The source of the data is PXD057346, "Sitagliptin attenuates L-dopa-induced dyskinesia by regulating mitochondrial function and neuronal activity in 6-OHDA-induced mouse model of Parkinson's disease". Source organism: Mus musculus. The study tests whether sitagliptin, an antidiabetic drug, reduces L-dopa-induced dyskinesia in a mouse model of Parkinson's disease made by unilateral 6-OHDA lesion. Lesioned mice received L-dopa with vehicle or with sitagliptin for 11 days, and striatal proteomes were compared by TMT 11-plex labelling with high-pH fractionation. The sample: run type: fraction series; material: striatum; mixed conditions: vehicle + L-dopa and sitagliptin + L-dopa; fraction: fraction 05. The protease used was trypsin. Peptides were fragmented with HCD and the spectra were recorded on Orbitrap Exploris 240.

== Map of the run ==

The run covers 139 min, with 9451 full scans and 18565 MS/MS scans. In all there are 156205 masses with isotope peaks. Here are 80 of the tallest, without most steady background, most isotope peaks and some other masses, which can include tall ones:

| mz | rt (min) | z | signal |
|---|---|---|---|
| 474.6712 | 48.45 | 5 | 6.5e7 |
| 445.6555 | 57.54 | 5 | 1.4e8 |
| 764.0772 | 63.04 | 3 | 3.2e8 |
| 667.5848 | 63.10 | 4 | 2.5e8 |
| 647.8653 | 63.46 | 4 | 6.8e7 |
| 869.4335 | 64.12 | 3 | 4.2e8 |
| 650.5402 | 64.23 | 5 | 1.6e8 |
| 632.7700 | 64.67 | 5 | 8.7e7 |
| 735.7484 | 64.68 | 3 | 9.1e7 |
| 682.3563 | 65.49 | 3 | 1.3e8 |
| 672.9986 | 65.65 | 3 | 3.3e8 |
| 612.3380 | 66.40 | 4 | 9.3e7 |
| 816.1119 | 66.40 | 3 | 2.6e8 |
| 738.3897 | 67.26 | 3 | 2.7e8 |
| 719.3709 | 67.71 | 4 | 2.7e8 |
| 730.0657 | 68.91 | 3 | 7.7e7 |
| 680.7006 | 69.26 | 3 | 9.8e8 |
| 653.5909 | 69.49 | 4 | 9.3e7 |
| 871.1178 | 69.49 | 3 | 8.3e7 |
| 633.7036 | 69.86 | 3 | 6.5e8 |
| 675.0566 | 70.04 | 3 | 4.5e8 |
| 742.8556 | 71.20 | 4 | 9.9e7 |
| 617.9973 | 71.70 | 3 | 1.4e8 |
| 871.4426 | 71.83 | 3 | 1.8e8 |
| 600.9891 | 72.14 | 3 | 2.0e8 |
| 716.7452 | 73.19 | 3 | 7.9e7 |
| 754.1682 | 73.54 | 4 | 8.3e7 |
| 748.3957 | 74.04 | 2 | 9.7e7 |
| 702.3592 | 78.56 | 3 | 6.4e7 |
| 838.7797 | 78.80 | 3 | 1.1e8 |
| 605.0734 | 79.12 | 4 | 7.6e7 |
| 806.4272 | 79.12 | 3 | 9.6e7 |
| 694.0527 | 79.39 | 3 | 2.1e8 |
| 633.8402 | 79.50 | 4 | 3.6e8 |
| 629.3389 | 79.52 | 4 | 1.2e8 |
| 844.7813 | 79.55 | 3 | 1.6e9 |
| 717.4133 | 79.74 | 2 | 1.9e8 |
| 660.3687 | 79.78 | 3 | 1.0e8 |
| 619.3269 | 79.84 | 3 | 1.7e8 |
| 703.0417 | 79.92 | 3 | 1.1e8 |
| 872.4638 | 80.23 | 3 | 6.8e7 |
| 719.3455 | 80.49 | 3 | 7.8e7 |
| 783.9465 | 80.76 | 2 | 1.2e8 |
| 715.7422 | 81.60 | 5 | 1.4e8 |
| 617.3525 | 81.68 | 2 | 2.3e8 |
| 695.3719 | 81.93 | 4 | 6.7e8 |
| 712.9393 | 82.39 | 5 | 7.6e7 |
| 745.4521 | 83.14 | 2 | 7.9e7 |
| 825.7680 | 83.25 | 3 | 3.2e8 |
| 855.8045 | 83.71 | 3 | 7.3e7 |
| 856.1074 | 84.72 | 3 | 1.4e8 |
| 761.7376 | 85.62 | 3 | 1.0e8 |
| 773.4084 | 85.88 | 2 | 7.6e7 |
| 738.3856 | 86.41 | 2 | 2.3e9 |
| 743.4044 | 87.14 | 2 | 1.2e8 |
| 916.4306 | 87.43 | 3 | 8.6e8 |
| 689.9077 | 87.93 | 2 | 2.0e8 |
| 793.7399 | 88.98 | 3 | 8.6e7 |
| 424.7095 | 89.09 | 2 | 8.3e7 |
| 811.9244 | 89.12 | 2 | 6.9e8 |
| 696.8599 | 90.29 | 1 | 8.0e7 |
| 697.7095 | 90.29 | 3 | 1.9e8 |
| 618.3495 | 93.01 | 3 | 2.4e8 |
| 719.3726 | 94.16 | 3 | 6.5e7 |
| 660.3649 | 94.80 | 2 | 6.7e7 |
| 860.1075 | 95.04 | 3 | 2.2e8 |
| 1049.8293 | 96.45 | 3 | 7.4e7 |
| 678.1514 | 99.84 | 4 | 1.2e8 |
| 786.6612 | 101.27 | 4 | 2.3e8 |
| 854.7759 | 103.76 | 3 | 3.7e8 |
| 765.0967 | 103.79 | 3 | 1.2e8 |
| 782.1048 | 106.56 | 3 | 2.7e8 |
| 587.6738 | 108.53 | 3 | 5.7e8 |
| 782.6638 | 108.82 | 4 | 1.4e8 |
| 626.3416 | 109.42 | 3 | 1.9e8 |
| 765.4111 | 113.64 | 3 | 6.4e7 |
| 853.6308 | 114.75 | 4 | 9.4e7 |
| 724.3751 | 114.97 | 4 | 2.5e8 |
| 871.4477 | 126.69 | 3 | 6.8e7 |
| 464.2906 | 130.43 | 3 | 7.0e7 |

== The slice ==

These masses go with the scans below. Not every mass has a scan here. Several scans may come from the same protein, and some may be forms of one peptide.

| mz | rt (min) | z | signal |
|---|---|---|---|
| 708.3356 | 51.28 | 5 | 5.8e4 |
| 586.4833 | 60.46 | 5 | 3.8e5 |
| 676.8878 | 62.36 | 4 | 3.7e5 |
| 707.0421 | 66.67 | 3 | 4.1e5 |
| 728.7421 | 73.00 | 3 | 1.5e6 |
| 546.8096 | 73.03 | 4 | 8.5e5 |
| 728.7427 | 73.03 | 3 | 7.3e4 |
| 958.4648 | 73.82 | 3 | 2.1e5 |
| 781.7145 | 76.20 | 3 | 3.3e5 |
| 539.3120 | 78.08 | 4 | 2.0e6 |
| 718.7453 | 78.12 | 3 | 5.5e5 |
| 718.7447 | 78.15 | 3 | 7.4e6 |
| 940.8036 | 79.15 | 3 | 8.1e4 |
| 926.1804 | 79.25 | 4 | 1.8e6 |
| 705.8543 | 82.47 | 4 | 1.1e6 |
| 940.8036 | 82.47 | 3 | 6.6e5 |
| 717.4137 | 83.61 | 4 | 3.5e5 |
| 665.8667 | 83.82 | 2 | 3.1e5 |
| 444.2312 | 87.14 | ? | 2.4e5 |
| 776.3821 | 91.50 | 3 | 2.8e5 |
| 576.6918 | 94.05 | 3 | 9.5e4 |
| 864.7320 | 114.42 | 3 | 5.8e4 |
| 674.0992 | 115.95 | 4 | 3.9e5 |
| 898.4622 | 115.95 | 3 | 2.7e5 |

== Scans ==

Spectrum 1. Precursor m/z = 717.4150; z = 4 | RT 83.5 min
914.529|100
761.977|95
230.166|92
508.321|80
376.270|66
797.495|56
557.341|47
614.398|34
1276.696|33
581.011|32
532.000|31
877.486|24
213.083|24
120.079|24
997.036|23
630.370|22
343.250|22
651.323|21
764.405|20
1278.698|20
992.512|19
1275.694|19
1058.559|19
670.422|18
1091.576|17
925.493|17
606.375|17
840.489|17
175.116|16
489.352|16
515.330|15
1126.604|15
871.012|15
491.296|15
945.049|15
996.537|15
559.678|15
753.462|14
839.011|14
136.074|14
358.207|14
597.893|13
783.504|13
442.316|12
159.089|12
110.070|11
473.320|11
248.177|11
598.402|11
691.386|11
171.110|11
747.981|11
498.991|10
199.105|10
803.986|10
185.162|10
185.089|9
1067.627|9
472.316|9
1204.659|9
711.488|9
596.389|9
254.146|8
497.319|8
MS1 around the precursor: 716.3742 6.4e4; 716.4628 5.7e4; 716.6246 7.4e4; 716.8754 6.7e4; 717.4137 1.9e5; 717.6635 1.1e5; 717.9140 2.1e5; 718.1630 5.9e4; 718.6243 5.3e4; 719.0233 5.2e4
Rank 1: (tmt)-K(tmt)LLLREPVDAM(ox)PDPTPFLLAR
Conf.: probable
Protein: Coiled-coil domain-containing protein 92 (Ccdc92, Q8VDN4)
Identified fragments:
mz,ion
175.12,y1
472.32,y4
914.53,y8
1126.60,y10
761.98,b9^2
508.32,b9^3
797.50,b10^2
532.00,b10^3
871.01,b11^2
581.01,b11^3
597.89,b6-NH3^2
753.46,b9-NH3^2
358.21,PFL internal
120.08,Imm-F
230.17,intact tag

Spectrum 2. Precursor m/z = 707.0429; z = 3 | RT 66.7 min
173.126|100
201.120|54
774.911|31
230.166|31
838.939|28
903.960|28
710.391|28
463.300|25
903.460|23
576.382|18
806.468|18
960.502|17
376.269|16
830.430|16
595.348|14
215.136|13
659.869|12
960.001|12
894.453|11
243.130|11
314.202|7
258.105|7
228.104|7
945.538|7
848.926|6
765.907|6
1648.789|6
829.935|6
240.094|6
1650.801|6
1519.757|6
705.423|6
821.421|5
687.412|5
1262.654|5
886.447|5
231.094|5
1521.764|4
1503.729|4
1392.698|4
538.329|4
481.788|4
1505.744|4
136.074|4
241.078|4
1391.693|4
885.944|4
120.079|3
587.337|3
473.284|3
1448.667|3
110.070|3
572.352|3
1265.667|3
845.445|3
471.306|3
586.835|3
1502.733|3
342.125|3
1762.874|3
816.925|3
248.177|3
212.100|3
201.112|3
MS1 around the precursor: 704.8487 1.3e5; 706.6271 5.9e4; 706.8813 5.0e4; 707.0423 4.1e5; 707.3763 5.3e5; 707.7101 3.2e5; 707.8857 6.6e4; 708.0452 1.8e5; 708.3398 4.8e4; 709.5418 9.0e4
Rank 1: SLLEQETENLRTEISK(tmt)
Conf.: confident
Protein: RB1-inducible coiled-coil protein 1 (Rb1cc1, Q9ESK9)
Identified fragments:
mz,ion
376.27,y1
463.30,y2
576.38,y3
705.42,y4
806.47,y5
481.79,y6^2
538.33,y7^2
595.35,y8^2
659.87,y9^2
710.39,y10^2
774.91,y11^2
838.94,y12^2
903.46,y13^2
960.00,y14^2
201.12,b2
314.20,b3
687.41,y4-H2O
945.54,y6-NH3
586.84,y8-NH3^2
765.91,y11-H2O^2
829.94,y12-H2O^2
830.43,y12-NH3^2
894.45,y13-H2O^2
173.13,a2
215.14,LE-CO internal
231.09,ET internal
240.09,EQ-H2O internal
243.13,LE internal
258.11,EQ internal
230.17,intact tag
587.34,y8-NH3^2 M+1
903.96,y13^2 M+1
960.50,y14^2 M+1

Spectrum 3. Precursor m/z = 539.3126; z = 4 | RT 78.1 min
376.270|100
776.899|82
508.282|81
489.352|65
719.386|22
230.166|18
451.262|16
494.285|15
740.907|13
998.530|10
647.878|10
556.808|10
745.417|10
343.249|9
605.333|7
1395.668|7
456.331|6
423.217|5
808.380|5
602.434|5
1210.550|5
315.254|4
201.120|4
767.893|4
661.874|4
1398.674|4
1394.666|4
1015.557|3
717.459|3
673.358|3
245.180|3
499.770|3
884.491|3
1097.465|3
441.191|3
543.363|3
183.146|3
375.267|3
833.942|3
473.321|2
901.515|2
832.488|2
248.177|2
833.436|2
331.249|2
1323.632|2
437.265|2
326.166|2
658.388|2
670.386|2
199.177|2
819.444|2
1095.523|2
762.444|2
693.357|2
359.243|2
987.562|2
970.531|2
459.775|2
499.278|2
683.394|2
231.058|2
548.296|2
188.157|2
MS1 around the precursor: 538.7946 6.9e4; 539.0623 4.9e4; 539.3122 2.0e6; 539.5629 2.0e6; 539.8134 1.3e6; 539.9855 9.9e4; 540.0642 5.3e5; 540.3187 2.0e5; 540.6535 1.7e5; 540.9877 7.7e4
Rank 1: (tmt)-LLSSDRNPPIDDLIK(tmt)
Conf.: confident
Protein: Importin subunit alpha-3 (Kpna4, O35343) (or a close relative)
Identified fragments:
mz,ion
376.27,y1
489.35,y2
245.18,y2^2
602.43,y3
717.46,y4
832.49,y5
343.25,b1
456.33,b2
543.36,b3
745.42,b5
901.52,b6
451.26,b6^2
1015.56,b7
508.28,b7^2
556.81,b8^2
605.33,b9^2
661.87,b10^2
719.39,b11^2
776.90,b12^2
833.44,b13^2
359.24,y1-NH3
884.49,b6-NH3
998.53,b7-NH3
499.28,b7-H2O^2
499.77,b7-NH3^2
548.30,b8-NH3^2
767.89,b12-H2O^2
315.25,a1
987.56,a7
201.12,LS internal
231.06,DD internal
326.17,PID internal
423.22,PPID internal
441.19,PIDD internal
230.17,intact tag
833.94,b13^2 M+1

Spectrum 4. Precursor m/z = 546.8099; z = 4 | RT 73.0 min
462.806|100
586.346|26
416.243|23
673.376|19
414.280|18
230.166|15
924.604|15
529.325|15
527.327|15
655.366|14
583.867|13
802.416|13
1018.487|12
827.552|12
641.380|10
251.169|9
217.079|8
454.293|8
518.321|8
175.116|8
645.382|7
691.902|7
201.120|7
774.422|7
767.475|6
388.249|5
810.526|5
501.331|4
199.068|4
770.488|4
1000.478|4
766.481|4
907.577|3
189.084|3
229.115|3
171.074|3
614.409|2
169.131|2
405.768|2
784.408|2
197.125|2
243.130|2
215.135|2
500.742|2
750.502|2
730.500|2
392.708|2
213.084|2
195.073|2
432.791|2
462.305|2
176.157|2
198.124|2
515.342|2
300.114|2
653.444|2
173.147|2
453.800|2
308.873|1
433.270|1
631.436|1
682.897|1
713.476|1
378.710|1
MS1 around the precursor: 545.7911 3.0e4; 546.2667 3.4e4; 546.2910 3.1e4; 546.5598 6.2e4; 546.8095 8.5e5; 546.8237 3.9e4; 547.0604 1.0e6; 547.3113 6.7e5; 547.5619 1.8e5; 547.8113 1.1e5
Rank 1: (tmt)-WIGSETDLEPPVVK(tmt)R
Conf.: confident
Protein: Protein phosphatase 1 regulatory subunit 12A (Ppp1r12a, Q9DBR7)
Identified fragments:
mz,ion
175.12,y1
631.44,y3
730.50,y4
827.55,y5
414.28,y5^2
924.60,y6
462.81,y6^2
308.87,y6^3
527.33,y7^2
583.87,y8^2
641.38,y9^2
691.90,y10^2
416.24,b1
529.33,b2
586.35,b3
673.38,b4
802.42,b5
1018.49,b7
515.34,y2-NH3
614.41,y3-NH3
713.48,y4-NH3
810.53,y5-NH3
405.77,y5-NH3^2
907.58,y6-NH3
454.29,y6-NH3^2
518.32,y7-H2O^2
682.90,y10-H2O^2
655.37,b4-H2O
784.41,b5-H2O
1000.48,b7-H2O
388.25,a1
501.33,a2
645.38,a4
774.42,a5
169.13,PV-CO internal
189.08,SE-CO internal
197.13,PV internal
199.07,SE-H2O internal
201.12,DL-CO internal
215.14,LE-CO internal
217.08,SE internal
229.12,DL internal
243.13,LE internal
653.44,PVVK(tmt) internal
230.17,intact tag

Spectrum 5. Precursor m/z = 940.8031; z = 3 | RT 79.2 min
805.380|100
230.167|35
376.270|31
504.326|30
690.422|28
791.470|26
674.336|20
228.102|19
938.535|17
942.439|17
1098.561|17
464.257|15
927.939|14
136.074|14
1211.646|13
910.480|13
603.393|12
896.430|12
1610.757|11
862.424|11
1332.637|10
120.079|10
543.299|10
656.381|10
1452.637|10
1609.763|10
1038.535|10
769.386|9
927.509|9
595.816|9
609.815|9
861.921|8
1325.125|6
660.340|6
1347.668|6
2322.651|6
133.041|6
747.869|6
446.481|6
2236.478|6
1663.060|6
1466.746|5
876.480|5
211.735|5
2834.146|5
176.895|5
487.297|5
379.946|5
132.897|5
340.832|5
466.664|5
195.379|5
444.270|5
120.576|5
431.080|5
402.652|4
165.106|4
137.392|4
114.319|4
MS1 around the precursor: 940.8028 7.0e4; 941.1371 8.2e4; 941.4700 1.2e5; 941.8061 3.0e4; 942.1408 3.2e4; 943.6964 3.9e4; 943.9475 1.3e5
Rank 1: (tmt)-GGQALRDAGYEFDIC(cam)FTSVQK(tmt)
Conf.: confident
Protein: Phosphoglycerate mutase 1 (Pgam1, Q9DBJ1)
Identified fragments:
mz,ion
376.27,y1
504.33,y2
603.39,y3
690.42,y4
791.47,y5
938.54,y6
1098.56,y7
1211.65,y8
543.30,b4
656.38,b5
927.51,b7
464.26,b7^2
609.82,b10^2
1347.67,b11
674.34,b11^2
747.87,b12^2
1609.76,b13
805.38,b13^2
861.92,b14^2
487.30,y2-NH3
910.48,b7-NH3
1038.54,b9-NH3
444.27,a3
120.08,Imm-F
133.04,Imm-C(cam)
136.07,Imm-Y
230.17,intact tag
862.42,b14^2 M+1
1610.76,b13 M+1

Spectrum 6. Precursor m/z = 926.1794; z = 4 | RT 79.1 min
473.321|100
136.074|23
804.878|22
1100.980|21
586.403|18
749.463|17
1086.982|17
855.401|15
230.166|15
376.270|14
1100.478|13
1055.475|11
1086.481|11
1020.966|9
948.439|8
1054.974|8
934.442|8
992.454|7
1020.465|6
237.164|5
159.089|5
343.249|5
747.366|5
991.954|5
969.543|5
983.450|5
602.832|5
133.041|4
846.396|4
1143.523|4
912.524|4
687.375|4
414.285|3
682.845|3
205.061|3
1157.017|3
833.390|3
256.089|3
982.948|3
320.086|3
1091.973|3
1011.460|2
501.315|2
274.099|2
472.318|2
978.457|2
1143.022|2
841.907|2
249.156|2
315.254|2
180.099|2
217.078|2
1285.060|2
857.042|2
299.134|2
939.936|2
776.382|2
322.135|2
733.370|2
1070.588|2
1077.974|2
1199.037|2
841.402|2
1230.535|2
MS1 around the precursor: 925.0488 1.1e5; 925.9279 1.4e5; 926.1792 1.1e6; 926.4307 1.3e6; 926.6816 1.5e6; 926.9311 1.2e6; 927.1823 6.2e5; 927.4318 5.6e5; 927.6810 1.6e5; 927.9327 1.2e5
Rank 1: (tmt)-LASGEC(cam)K(tmt)C(cam)EDTWSGC(cam)IM(ox)GDTGYYLPK(tmt)
Conf.: confident
Protein: Disintegrin and metalloproteinase domain-containing protein 22 (Adam22, Q9R1V6)
Identified fragments:
mz,ion
376.27,y1
473.32,y2
237.16,y2^2
586.40,y3
749.46,y4
912.52,y5
969.54,y6
1070.59,y7
343.25,b1
414.29,b2
501.32,b3
687.38,b5
602.83,b7^2
682.85,b8^2
747.37,b9^2
804.88,b10^2
855.40,b11^2
948.44,b12^2
991.95,b13^2
1020.47,b14^2
1100.48,b15^2
1157.02,b16^2
1230.54,b17^2
846.40,b11-H2O^2
982.95,b13-H2O^2
983.45,b13-NH3^2
1011.46,b14-H2O^2
1091.97,b15-NH3^2
315.25,a1
205.06,M(ox)G internal
217.08,DT internal
256.09,SGE-H2O internal
274.10,SGE internal
320.09,M(ox)GD internal
322.14,TGY internal
133.04,Imm-C(cam)
136.07,Imm-Y
159.09,Imm-W
230.17,intact tag
992.45,b13^2 M+1
1020.97,b14^2 M+1
1100.98,b15^2 M+1

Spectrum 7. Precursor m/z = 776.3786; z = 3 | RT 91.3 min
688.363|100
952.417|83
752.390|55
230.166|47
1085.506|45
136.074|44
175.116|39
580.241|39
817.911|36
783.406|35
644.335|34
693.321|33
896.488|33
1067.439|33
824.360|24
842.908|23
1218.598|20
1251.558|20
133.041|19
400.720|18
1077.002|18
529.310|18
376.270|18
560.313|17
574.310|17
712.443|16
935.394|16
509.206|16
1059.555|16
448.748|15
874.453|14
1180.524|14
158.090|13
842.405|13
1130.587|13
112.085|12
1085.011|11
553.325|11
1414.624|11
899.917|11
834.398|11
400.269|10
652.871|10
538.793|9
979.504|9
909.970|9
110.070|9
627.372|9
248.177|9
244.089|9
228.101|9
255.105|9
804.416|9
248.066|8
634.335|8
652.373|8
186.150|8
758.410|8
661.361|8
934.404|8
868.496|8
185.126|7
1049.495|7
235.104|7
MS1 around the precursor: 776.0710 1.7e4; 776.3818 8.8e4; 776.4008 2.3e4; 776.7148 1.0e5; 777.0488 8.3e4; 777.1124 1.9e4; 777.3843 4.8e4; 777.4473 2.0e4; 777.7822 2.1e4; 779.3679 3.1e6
Rank 1: (tmt)-GLEDRLYALDQMIASC(cam)SR
Conf.: probable
Protein: RB1-inducible coiled-coil protein 1 (Rb1cc1, Q9ESK9)
Identified fragments:
mz,ion
175.12,y1
509.21,y4
255.11,y4^2
580.24,y5
693.32,y6
824.36,y7
952.42,y8
1067.44,y9
1180.52,y10
1251.56,y11
1414.62,y12
842.41,y14^2
899.92,y15^2
400.27,b2
529.31,b3
644.34,b4
400.72,b5^2
538.79,b7^2
574.31,b8^2
688.36,b10^2
752.39,b11^2
817.91,b12^2
874.45,b13^2
909.97,b14^2
158.09,y1-NH3
934.40,y8-H2O
935.39,y8-NH3
783.41,b5-NH3
896.49,b6-NH3
448.75,b6-NH3^2
1059.56,b7-NH3
1130.59,b8-NH3
185.13,AL internal
235.10,YA internal
244.09,DQ internal
248.07,SC(cam) internal
112.09,Imm-R-NH3
133.04,Imm-C(cam)
136.07,Imm-Y
230.17,intact tag
842.91,y14^2 M+1

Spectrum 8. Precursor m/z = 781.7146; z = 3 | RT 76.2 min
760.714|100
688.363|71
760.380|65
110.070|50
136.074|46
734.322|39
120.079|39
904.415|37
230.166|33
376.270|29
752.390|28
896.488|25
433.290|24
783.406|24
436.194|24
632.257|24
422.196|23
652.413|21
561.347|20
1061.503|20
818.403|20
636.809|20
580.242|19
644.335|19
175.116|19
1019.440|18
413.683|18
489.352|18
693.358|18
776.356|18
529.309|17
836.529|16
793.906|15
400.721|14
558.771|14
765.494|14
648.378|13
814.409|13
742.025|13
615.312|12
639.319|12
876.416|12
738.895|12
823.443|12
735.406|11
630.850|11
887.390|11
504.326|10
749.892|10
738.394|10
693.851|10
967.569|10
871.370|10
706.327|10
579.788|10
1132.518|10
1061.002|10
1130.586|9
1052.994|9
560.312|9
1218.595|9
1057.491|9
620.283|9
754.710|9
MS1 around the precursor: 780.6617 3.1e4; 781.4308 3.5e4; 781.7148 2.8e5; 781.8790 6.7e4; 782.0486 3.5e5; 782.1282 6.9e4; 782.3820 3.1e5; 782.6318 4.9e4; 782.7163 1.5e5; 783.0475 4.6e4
Compared with scan 7, the neutral mass is about 16.01 Da heavier. Recurring here: scan 7's b3, b4, b5^2, b10^2, b11^2, y1 and y5.
Rank 1: (tmt)-GLEDRLYALDQM(ox)IASC(cam)SR
Conf.: probable
Protein: RB1-inducible coiled-coil protein 1 (Rb1cc1, Q9ESK9)
Identified fragments:
mz,ion
175.12,y1
580.24,y5
529.31,b3
644.34,b4
400.72,b5^2
630.85,b9^2
688.36,b10^2
752.39,b11^2
776.36,y7-CH4SO
904.42,y8-CH4SO
1019.44,y9-CH4SO
1132.52,y10-CH4SO
783.41,b5-NH3
896.49,b6-NH3
1130.59,b8-NH3
760.38,precursor-CH4SO^3
136.07,Imm-Y
230.17,intact tag
760.71,precursor-CH4SO^3 M+1

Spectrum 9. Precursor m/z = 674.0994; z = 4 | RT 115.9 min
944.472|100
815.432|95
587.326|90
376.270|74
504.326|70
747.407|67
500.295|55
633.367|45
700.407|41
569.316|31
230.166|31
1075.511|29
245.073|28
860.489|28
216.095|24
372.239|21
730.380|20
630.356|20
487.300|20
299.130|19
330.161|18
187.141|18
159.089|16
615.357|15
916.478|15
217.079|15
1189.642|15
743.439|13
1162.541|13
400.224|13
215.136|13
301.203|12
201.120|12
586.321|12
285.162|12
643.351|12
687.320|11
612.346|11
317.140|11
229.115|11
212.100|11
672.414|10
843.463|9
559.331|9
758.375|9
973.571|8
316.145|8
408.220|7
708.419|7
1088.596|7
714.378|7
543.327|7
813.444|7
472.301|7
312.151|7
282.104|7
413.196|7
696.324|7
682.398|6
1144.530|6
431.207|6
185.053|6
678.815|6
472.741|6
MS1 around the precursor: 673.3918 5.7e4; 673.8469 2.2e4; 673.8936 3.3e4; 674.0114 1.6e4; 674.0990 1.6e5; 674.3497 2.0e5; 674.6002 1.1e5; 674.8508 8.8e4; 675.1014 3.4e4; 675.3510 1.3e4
Rank 1: (tmt)-AAQSLDEMSQTITDLLNEQK(tmt)
Conf.: confident
Protein: RB1-inducible coiled-coil protein 1 (Rb1cc1, Q9ESK9)
Identified fragments:
mz,ion
376.27,y1
504.33,y2
633.37,y3
747.41,y4
860.49,y5
973.57,y6
1088.60,y7
1189.64,y8
301.20,b1
372.24,b2
500.30,b3
587.33,b4
700.41,b5
815.43,b6
944.47,b7
1075.51,b8
1162.54,b9
487.30,y2-NH3
615.36,y3-H2O
730.38,y4-NH3
843.46,y5-NH3
586.32,y8-H2O^2
643.35,y9-NH3^2
569.32,b4-H2O
682.40,b5-H2O
1144.53,b9-H2O
472.30,a3
559.33,a4
672.41,a5
916.48,a7
187.14,TI-CO internal
201.12,SL internal
215.14,TI internal
216.10,QS internal
217.08,TD internal
229.12,LD internal
245.07,DE internal
299.13,SQT-H2O internal
312.15,ITD-H2O internal
316.15,SLD internal
317.14,SQT internal
330.16,ITD internal
431.21,TITD internal
230.17,intact tag

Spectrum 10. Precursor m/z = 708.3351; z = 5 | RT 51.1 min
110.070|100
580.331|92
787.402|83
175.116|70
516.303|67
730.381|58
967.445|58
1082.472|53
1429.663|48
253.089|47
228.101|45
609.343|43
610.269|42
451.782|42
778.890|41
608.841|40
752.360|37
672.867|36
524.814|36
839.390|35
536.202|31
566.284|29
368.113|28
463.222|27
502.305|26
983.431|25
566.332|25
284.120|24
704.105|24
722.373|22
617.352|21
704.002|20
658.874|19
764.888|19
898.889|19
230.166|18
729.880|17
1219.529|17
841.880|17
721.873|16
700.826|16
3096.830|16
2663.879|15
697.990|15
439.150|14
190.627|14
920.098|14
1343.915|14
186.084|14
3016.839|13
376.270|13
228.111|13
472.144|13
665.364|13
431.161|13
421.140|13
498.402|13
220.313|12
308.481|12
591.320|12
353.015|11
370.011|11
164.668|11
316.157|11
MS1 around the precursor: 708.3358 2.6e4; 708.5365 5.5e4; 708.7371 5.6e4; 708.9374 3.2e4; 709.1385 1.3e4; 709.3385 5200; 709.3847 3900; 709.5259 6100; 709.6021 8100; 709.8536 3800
Rank 1: (tmt)-K(tmt)VSEEQGQDNPADHDPIHDQSWYLDR
Conf.: confident
Protein: Lysine-specific demethylase 3A (Kdm3a, Q6PCM1)
Identified fragments:
mz,ion
175.12,y1
566.28,y4
752.36,y5
839.39,y6
967.45,y7
1082.47,y8
1219.53,y9
610.27,y9^2
1429.66,y11
898.89,y14^2
451.78,b4^2
516.30,b5^2
580.33,b6^2
608.84,b7^2
672.87,b8^2
730.38,b9^2
787.40,b10^2
721.87,b9-NH3^2
778.89,b10-NH3^2
186.08,QG internal
253.09,DH internal
284.12,PAD internal
368.11,DHD internal
439.15,ADHD internal
463.22,HDPI internal
536.20,PADHD internal
110.07,Imm-H
230.17,intact tag
609.34,b7^2 M+1
722.37,b9-NH3^2 M+1

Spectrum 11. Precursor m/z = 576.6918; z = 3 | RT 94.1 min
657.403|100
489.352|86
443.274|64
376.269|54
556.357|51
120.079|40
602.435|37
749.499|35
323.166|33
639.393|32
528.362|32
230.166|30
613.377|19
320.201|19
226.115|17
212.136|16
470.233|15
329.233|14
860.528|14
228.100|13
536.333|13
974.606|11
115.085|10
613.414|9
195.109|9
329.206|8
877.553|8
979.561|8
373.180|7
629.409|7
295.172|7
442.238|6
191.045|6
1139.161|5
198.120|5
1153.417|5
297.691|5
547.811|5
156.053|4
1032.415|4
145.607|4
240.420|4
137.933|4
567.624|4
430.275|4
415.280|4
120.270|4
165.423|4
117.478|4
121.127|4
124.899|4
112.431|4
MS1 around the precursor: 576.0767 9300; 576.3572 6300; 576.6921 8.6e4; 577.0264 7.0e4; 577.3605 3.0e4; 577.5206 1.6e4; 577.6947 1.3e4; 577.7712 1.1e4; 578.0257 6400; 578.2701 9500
Rank 1: (tmt)-VNITPPQFILK(tmt)
Conf.: confident
Protein: Disintegrin and metalloproteinase domain-containing protein 22 (Adam22, Q9R1V6)
Identified fragments:
mz,ion
376.27,y1
489.35,y2
602.44,y3
749.50,y4
877.55,y5
974.61,y6
536.33,y7^2
329.23,b1
443.27,b2
556.36,b3
657.40,b4
979.56,b7
860.53,y5-NH3
639.39,b4-H2O
415.28,a2
528.36,a3
629.41,a4
195.11,PP internal
198.12,PQ-CO internal
226.12,PQ internal
323.17,PPQ internal
373.18,PQF internal
470.23,PPQF internal
120.08,Imm-F
230.17,intact tag

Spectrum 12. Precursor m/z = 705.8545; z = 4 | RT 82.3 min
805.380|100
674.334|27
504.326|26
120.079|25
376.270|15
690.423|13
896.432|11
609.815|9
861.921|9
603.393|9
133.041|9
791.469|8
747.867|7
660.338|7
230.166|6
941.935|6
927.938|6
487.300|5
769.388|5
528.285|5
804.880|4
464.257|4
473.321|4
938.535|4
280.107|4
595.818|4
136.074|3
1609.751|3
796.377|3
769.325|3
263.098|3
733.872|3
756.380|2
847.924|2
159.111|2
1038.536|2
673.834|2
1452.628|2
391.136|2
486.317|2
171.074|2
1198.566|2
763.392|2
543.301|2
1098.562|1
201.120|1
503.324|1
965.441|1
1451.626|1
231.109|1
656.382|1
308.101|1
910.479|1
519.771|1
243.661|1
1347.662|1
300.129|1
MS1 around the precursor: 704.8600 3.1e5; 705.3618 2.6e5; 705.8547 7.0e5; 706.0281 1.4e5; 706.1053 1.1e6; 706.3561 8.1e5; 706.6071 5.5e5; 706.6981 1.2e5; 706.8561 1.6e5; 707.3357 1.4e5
Same neutral mass as scan 5, in a different charge state, but 3 min later. The peaks in common include that scan's b14^2, y1, y2, y3, y4, y5, y6 and y7.
Rank 1: (tmt)-GGQALRDAGYEFDIC(cam)FTSVQK(tmt)
Conf.: confident
Protein: Phosphoglycerate mutase 1 (Pgam1, Q9DBJ1)
Identified fragments:
mz,ion
376.27,y1
504.33,y2
603.39,y3
690.42,y4
791.47,y5
938.54,y6
1098.56,y7
543.30,b4
656.38,b5
464.26,b7^2
528.29,b9^2
609.82,b10^2
1347.66,b11
674.33,b11^2
747.87,b12^2
1609.75,b13
805.38,b13^2
861.92,b14^2
941.94,b15^2
486.32,y2-H2O
487.30,y2-NH3
910.48,b7-NH3
1038.54,b9-NH3
519.77,b9-NH3^2
796.38,b13-H2O^2
263.10,FD internal
280.11,C(cam)F-CO internal
308.10,C(cam)F internal
120.08,Imm-F
133.04,Imm-C(cam)
136.07,Imm-Y
230.17,intact tag

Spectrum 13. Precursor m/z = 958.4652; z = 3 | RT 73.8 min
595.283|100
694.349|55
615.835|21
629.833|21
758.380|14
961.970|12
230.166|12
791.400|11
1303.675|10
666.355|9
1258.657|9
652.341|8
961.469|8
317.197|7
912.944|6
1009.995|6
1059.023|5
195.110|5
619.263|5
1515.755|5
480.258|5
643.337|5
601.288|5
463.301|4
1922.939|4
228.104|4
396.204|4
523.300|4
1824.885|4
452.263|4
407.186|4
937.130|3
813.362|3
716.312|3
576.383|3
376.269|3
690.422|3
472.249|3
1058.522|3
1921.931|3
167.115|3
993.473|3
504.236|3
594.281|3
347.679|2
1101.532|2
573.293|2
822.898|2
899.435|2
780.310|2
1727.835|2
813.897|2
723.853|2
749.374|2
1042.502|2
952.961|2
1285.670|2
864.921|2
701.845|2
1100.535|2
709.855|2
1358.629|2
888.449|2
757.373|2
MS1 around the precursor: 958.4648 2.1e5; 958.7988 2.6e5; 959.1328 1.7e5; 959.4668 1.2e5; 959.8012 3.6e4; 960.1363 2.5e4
Rank 1: (tmt)-SYDVPPPPM(ox)EPDHPFYS(-h2o)NISK(tmt)
Conf.: likely
Protein: Phosphoglycerate mutase 1 (Pgam1, Q9DBJ1), if the peptide is right
Identified fragments:
mz,ion
376.27,y1
463.30,y2
576.38,y3
690.42,y4
1303.68,y9
652.34,y9^2
709.86,y10^2
1515.76,y11
758.38,y11^2
822.90,y12^2
993.47,y15^2
317.20,b1
480.26,b2
595.28,b3
694.35,b4
791.40,b5
888.45,b6
1358.63,b10
1285.67,y9-H2O
643.34,y9-H2O^2
749.37,y11-H2O^2
813.90,y12-H2O^2
1727.84,y13-CH4SO
1824.89,y14-CH4SO
1921.93,y15-CH4SO
961.47,y15-CH4SO^2
452.26,a2
666.36,a4
937.13,precursor-CH4SO^3
167.12,PP-CO internal
195.11,PP internal
230.17,intact tag
961.97,y15-CH4SO^2 M+1
1922.94,y15-CH4SO M+1

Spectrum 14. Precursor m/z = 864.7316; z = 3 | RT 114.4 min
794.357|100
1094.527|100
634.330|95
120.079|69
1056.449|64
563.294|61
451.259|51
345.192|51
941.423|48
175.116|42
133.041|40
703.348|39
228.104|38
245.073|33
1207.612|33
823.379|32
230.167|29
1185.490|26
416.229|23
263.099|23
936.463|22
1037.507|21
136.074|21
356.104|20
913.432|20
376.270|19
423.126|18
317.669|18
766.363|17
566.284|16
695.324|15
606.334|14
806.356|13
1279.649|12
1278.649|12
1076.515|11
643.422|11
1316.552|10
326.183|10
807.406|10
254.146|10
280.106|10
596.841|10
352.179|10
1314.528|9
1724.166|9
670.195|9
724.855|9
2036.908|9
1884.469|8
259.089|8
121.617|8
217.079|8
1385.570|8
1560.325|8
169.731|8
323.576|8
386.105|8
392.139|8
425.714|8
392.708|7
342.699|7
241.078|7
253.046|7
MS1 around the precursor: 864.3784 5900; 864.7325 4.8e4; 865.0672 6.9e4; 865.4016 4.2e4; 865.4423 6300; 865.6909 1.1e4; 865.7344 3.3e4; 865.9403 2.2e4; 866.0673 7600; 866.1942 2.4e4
Rank 1: (tmt)-N(deam)AFAC(cam)FDEEAIGTIQEDYLR
Conf.: confident
Protein: a variant or close relative of Myosin regulatory light chain 12B (Myl12b, Q3THE2)
Identified fragments:
mz,ion
175.12,y1
451.26,y3
566.28,y4
695.32,y5
823.38,y6
936.46,y7
1037.51,y8
1094.53,y9
1207.61,y10
1278.65,y11
345.19,b1
416.23,b2
563.29,b3
634.33,b4
794.36,b5
941.42,b6
1056.45,b7
1185.49,b8
1314.53,b9
1385.57,b10
806.36,y6-NH3
1076.52,y9-H2O
606.33,a4
766.36,a5
913.43,a6
217.08,DE-CO internal
241.08,EE-H2O internal
245.07,DE internal
259.09,EE internal
263.10,FD internal
392.14,FDE internal
423.13,C(cam)FD internal
120.08,Imm-F
133.04,Imm-C(cam)
136.07,Imm-Y
230.17,intact tag
1279.65,y11 M+1

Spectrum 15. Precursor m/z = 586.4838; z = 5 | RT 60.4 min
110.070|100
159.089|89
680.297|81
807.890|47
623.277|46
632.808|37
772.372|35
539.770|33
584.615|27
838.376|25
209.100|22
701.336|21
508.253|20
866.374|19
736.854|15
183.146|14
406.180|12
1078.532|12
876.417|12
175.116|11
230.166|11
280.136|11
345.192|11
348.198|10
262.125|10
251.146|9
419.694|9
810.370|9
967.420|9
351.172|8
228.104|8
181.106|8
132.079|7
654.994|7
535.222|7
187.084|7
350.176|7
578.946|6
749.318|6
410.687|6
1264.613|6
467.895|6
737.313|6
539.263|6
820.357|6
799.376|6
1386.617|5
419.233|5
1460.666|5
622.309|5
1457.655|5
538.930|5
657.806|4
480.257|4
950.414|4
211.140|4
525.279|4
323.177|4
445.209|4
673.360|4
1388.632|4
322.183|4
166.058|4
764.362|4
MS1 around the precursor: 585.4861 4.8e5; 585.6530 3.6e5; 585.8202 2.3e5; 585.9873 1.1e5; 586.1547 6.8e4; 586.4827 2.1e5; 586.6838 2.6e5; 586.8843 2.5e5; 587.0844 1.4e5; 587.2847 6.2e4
Rank 1: (tmt)-DYDGWTPLHAAAHWGK(tmt)EEAC(cam)R
Conf.: confident
Protein: Protein phosphatase 1 regulatory subunit 12A (Ppp1r12a, Q9DBR7)
Identified fragments:
mz,ion
175.12,y1
406.18,y3
535.22,y4
1078.53,y7
539.77,y7^2
1264.61,y8
632.81,y8^2
701.34,y9^2
467.90,y9^3
736.85,y10^2
772.37,y11^2
807.89,y12^2
538.93,y12^3
876.42,y13^2
584.62,y13^3
622.31,y14^3
345.19,b1
508.25,b2
623.28,b3
680.30,b4
866.37,b5
967.42,b6
657.81,b9^2
764.36,b12^2
799.38,y12-NH3^2
480.26,a2
838.38,a5
181.11,HA-CO internal
183.15,PL-CO internal
209.10,HA internal
211.14,PL internal
251.15,LH internal
280.14,HAA internal
322.18,LHA internal
348.20,PLH internal
351.17,HAAA internal
419.23,PLHA internal
673.36,GK(tmt)EE internal
110.07,Imm-H
159.09,Imm-W
230.17,intact tag
539.26,y12^3 M+1

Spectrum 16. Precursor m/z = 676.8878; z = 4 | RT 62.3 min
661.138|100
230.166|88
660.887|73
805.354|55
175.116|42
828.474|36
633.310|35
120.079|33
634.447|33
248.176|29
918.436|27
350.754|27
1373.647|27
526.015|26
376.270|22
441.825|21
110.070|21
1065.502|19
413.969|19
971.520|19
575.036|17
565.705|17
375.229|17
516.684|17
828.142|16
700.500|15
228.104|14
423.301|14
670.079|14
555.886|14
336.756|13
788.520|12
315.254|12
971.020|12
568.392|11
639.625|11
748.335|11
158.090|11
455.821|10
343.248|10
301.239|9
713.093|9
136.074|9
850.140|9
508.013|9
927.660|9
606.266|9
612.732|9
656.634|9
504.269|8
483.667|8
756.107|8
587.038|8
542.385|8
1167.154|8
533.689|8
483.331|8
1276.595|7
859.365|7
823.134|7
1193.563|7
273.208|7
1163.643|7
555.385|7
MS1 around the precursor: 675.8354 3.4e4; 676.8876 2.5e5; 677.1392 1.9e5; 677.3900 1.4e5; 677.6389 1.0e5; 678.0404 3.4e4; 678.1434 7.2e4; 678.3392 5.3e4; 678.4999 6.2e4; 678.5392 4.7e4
Rank 1: (tmt)-LK(tmt)PIK(tmt)PM(ox)QFLGDEETVR
Conf.: confident
Protein: Phosphoglycerate mutase 1 (Pgam1, Q9DBJ1)
Identified fragments:
mz,ion
175.12,y1
375.23,y3
504.27,y4
633.31,y5
748.34,y6
805.35,y7
918.44,y8
1065.50,y9
1193.56,y10
343.25,b1
700.50,b2
350.75,b2^2
455.82,b4^2
634.45,b5^2
423.30,b5^3
158.09,y1-NH3
1276.60,y11-CH4SO
1373.65,y12-CH4SO
315.25,a1
660.89,precursor-CH4SO^4
568.39,K(tmt)PI internal
120.08,Imm-F
230.17,intact tag
661.14,precursor-CH4SO^4 M+1

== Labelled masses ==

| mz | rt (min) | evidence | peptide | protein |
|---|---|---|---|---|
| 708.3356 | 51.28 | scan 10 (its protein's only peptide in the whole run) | (tmt)-K(tmt)VSEEQGQDNPADHDPIHDQSWYLDR | Kdm3a (rests on one peptide) |
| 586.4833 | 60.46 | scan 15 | (tmt)-DYDGWTPLHAAAHWGK(tmt)EEAC(cam)R | Ppp1r12a |
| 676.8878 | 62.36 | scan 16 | (tmt)-LK(tmt)PIK(tmt)PM(ox)QFLGDEETVR | Pgam1 |
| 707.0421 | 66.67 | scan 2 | SLLEQETENLRTEISK(tmt) | Rb1cc1 |
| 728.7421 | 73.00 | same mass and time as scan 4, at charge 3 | (tmt)-WIGSETDLEPPVVK(tmt)R | Ppp1r12a |
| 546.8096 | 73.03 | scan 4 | (tmt)-WIGSETDLEPPVVK(tmt)R | Ppp1r12a |
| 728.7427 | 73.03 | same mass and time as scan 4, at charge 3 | (tmt)-WIGSETDLEPPVVK(tmt)R | Ppp1r12a |
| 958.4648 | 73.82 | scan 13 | (tmt)-SYDVPPPPM(ox)EPDHPFYS(-h2o)NISK(tmt) (uncertain) | Pgam1, if the peptide is right |
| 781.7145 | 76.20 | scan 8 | (tmt)-GLEDRLYALDQM(ox)IASC(cam)SR | Rb1cc1 |
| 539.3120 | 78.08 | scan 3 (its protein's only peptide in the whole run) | (tmt)-LLSSDRNPPIDDLIK(tmt) | Kpna4 (or a close relative) (rests on one peptide) |
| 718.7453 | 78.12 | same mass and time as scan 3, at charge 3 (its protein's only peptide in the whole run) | (tmt)-LLSSDRNPPIDDLIK(tmt) | Kpna4 (or a close relative) (rests on one peptide) |
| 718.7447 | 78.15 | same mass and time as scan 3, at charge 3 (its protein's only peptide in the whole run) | (tmt)-LLSSDRNPPIDDLIK(tmt) | Kpna4 (or a close relative) (rests on one peptide) |
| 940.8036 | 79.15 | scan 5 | (tmt)-GGQALRDAGYEFDIC(cam)FTSVQK(tmt) | Pgam1 |
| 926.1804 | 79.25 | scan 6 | (tmt)-LASGEC(cam)K(tmt)C(cam)EDTWSGC(cam)IM(ox)GDTGYYLPK(tmt) | Adam22 |
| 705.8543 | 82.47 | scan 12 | (tmt)-GGQALRDAGYEFDIC(cam)FTSVQK(tmt) | Pgam1 |
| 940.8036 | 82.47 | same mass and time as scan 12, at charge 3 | (tmt)-GGQALRDAGYEFDIC(cam)FTSVQK(tmt) | Pgam1 |
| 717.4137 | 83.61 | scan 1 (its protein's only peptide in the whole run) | (tmt)-K(tmt)LLLREPVDAM(ox)PDPTPFLLAR | Ccdc92 (rests on one peptide) |
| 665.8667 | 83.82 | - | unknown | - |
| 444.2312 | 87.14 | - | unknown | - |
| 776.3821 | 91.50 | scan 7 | (tmt)-GLEDRLYALDQMIASC(cam)SR | Rb1cc1 |
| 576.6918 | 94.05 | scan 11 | (tmt)-VNITPPQFILK(tmt) | Adam22 |
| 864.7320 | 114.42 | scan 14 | (tmt)-N(deam)AFAC(cam)FDEEAIGTIQEDYLR | a variant or close relative of Myl12b |
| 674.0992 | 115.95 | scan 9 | (tmt)-AAQSLDEMSQTITDLLNEQK(tmt) | Rb1cc1 |
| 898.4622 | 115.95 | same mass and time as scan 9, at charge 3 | (tmt)-AAQSLDEMSQTITDLLNEQK(tmt) | Rb1cc1 |

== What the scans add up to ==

- Scans 2, 7, 8 and 9: 3 peptides of RB1-inducible coiled-coil protein 1 (Rb1cc1, Q9ESK9). These scans cover residues 363-380, 620-639 and 1087-1102 of its 1588 residues.
- Scans 4 and 15: 2 peptides of Protein phosphatase 1 regulatory subunit 12A (Ppp1r12a, Q9DBR7). These scans cover residues 17-31 and 229-249 of its 1029 residues.
- Scans 5, 12 and 16: 2 peptides of Phosphoglycerate mutase 1 (Pgam1, Q9DBJ1). These scans cover residues 41-61 and 224-240 of its 254 residues. Scan 13 may belong here too.
- Scans 6 and 11: 2 peptides of Disintegrin and metalloproteinase domain-containing protein 22 (Adam22, Q9R1V6). These scans cover residues 205-215 and 385-410 of its 904 residues.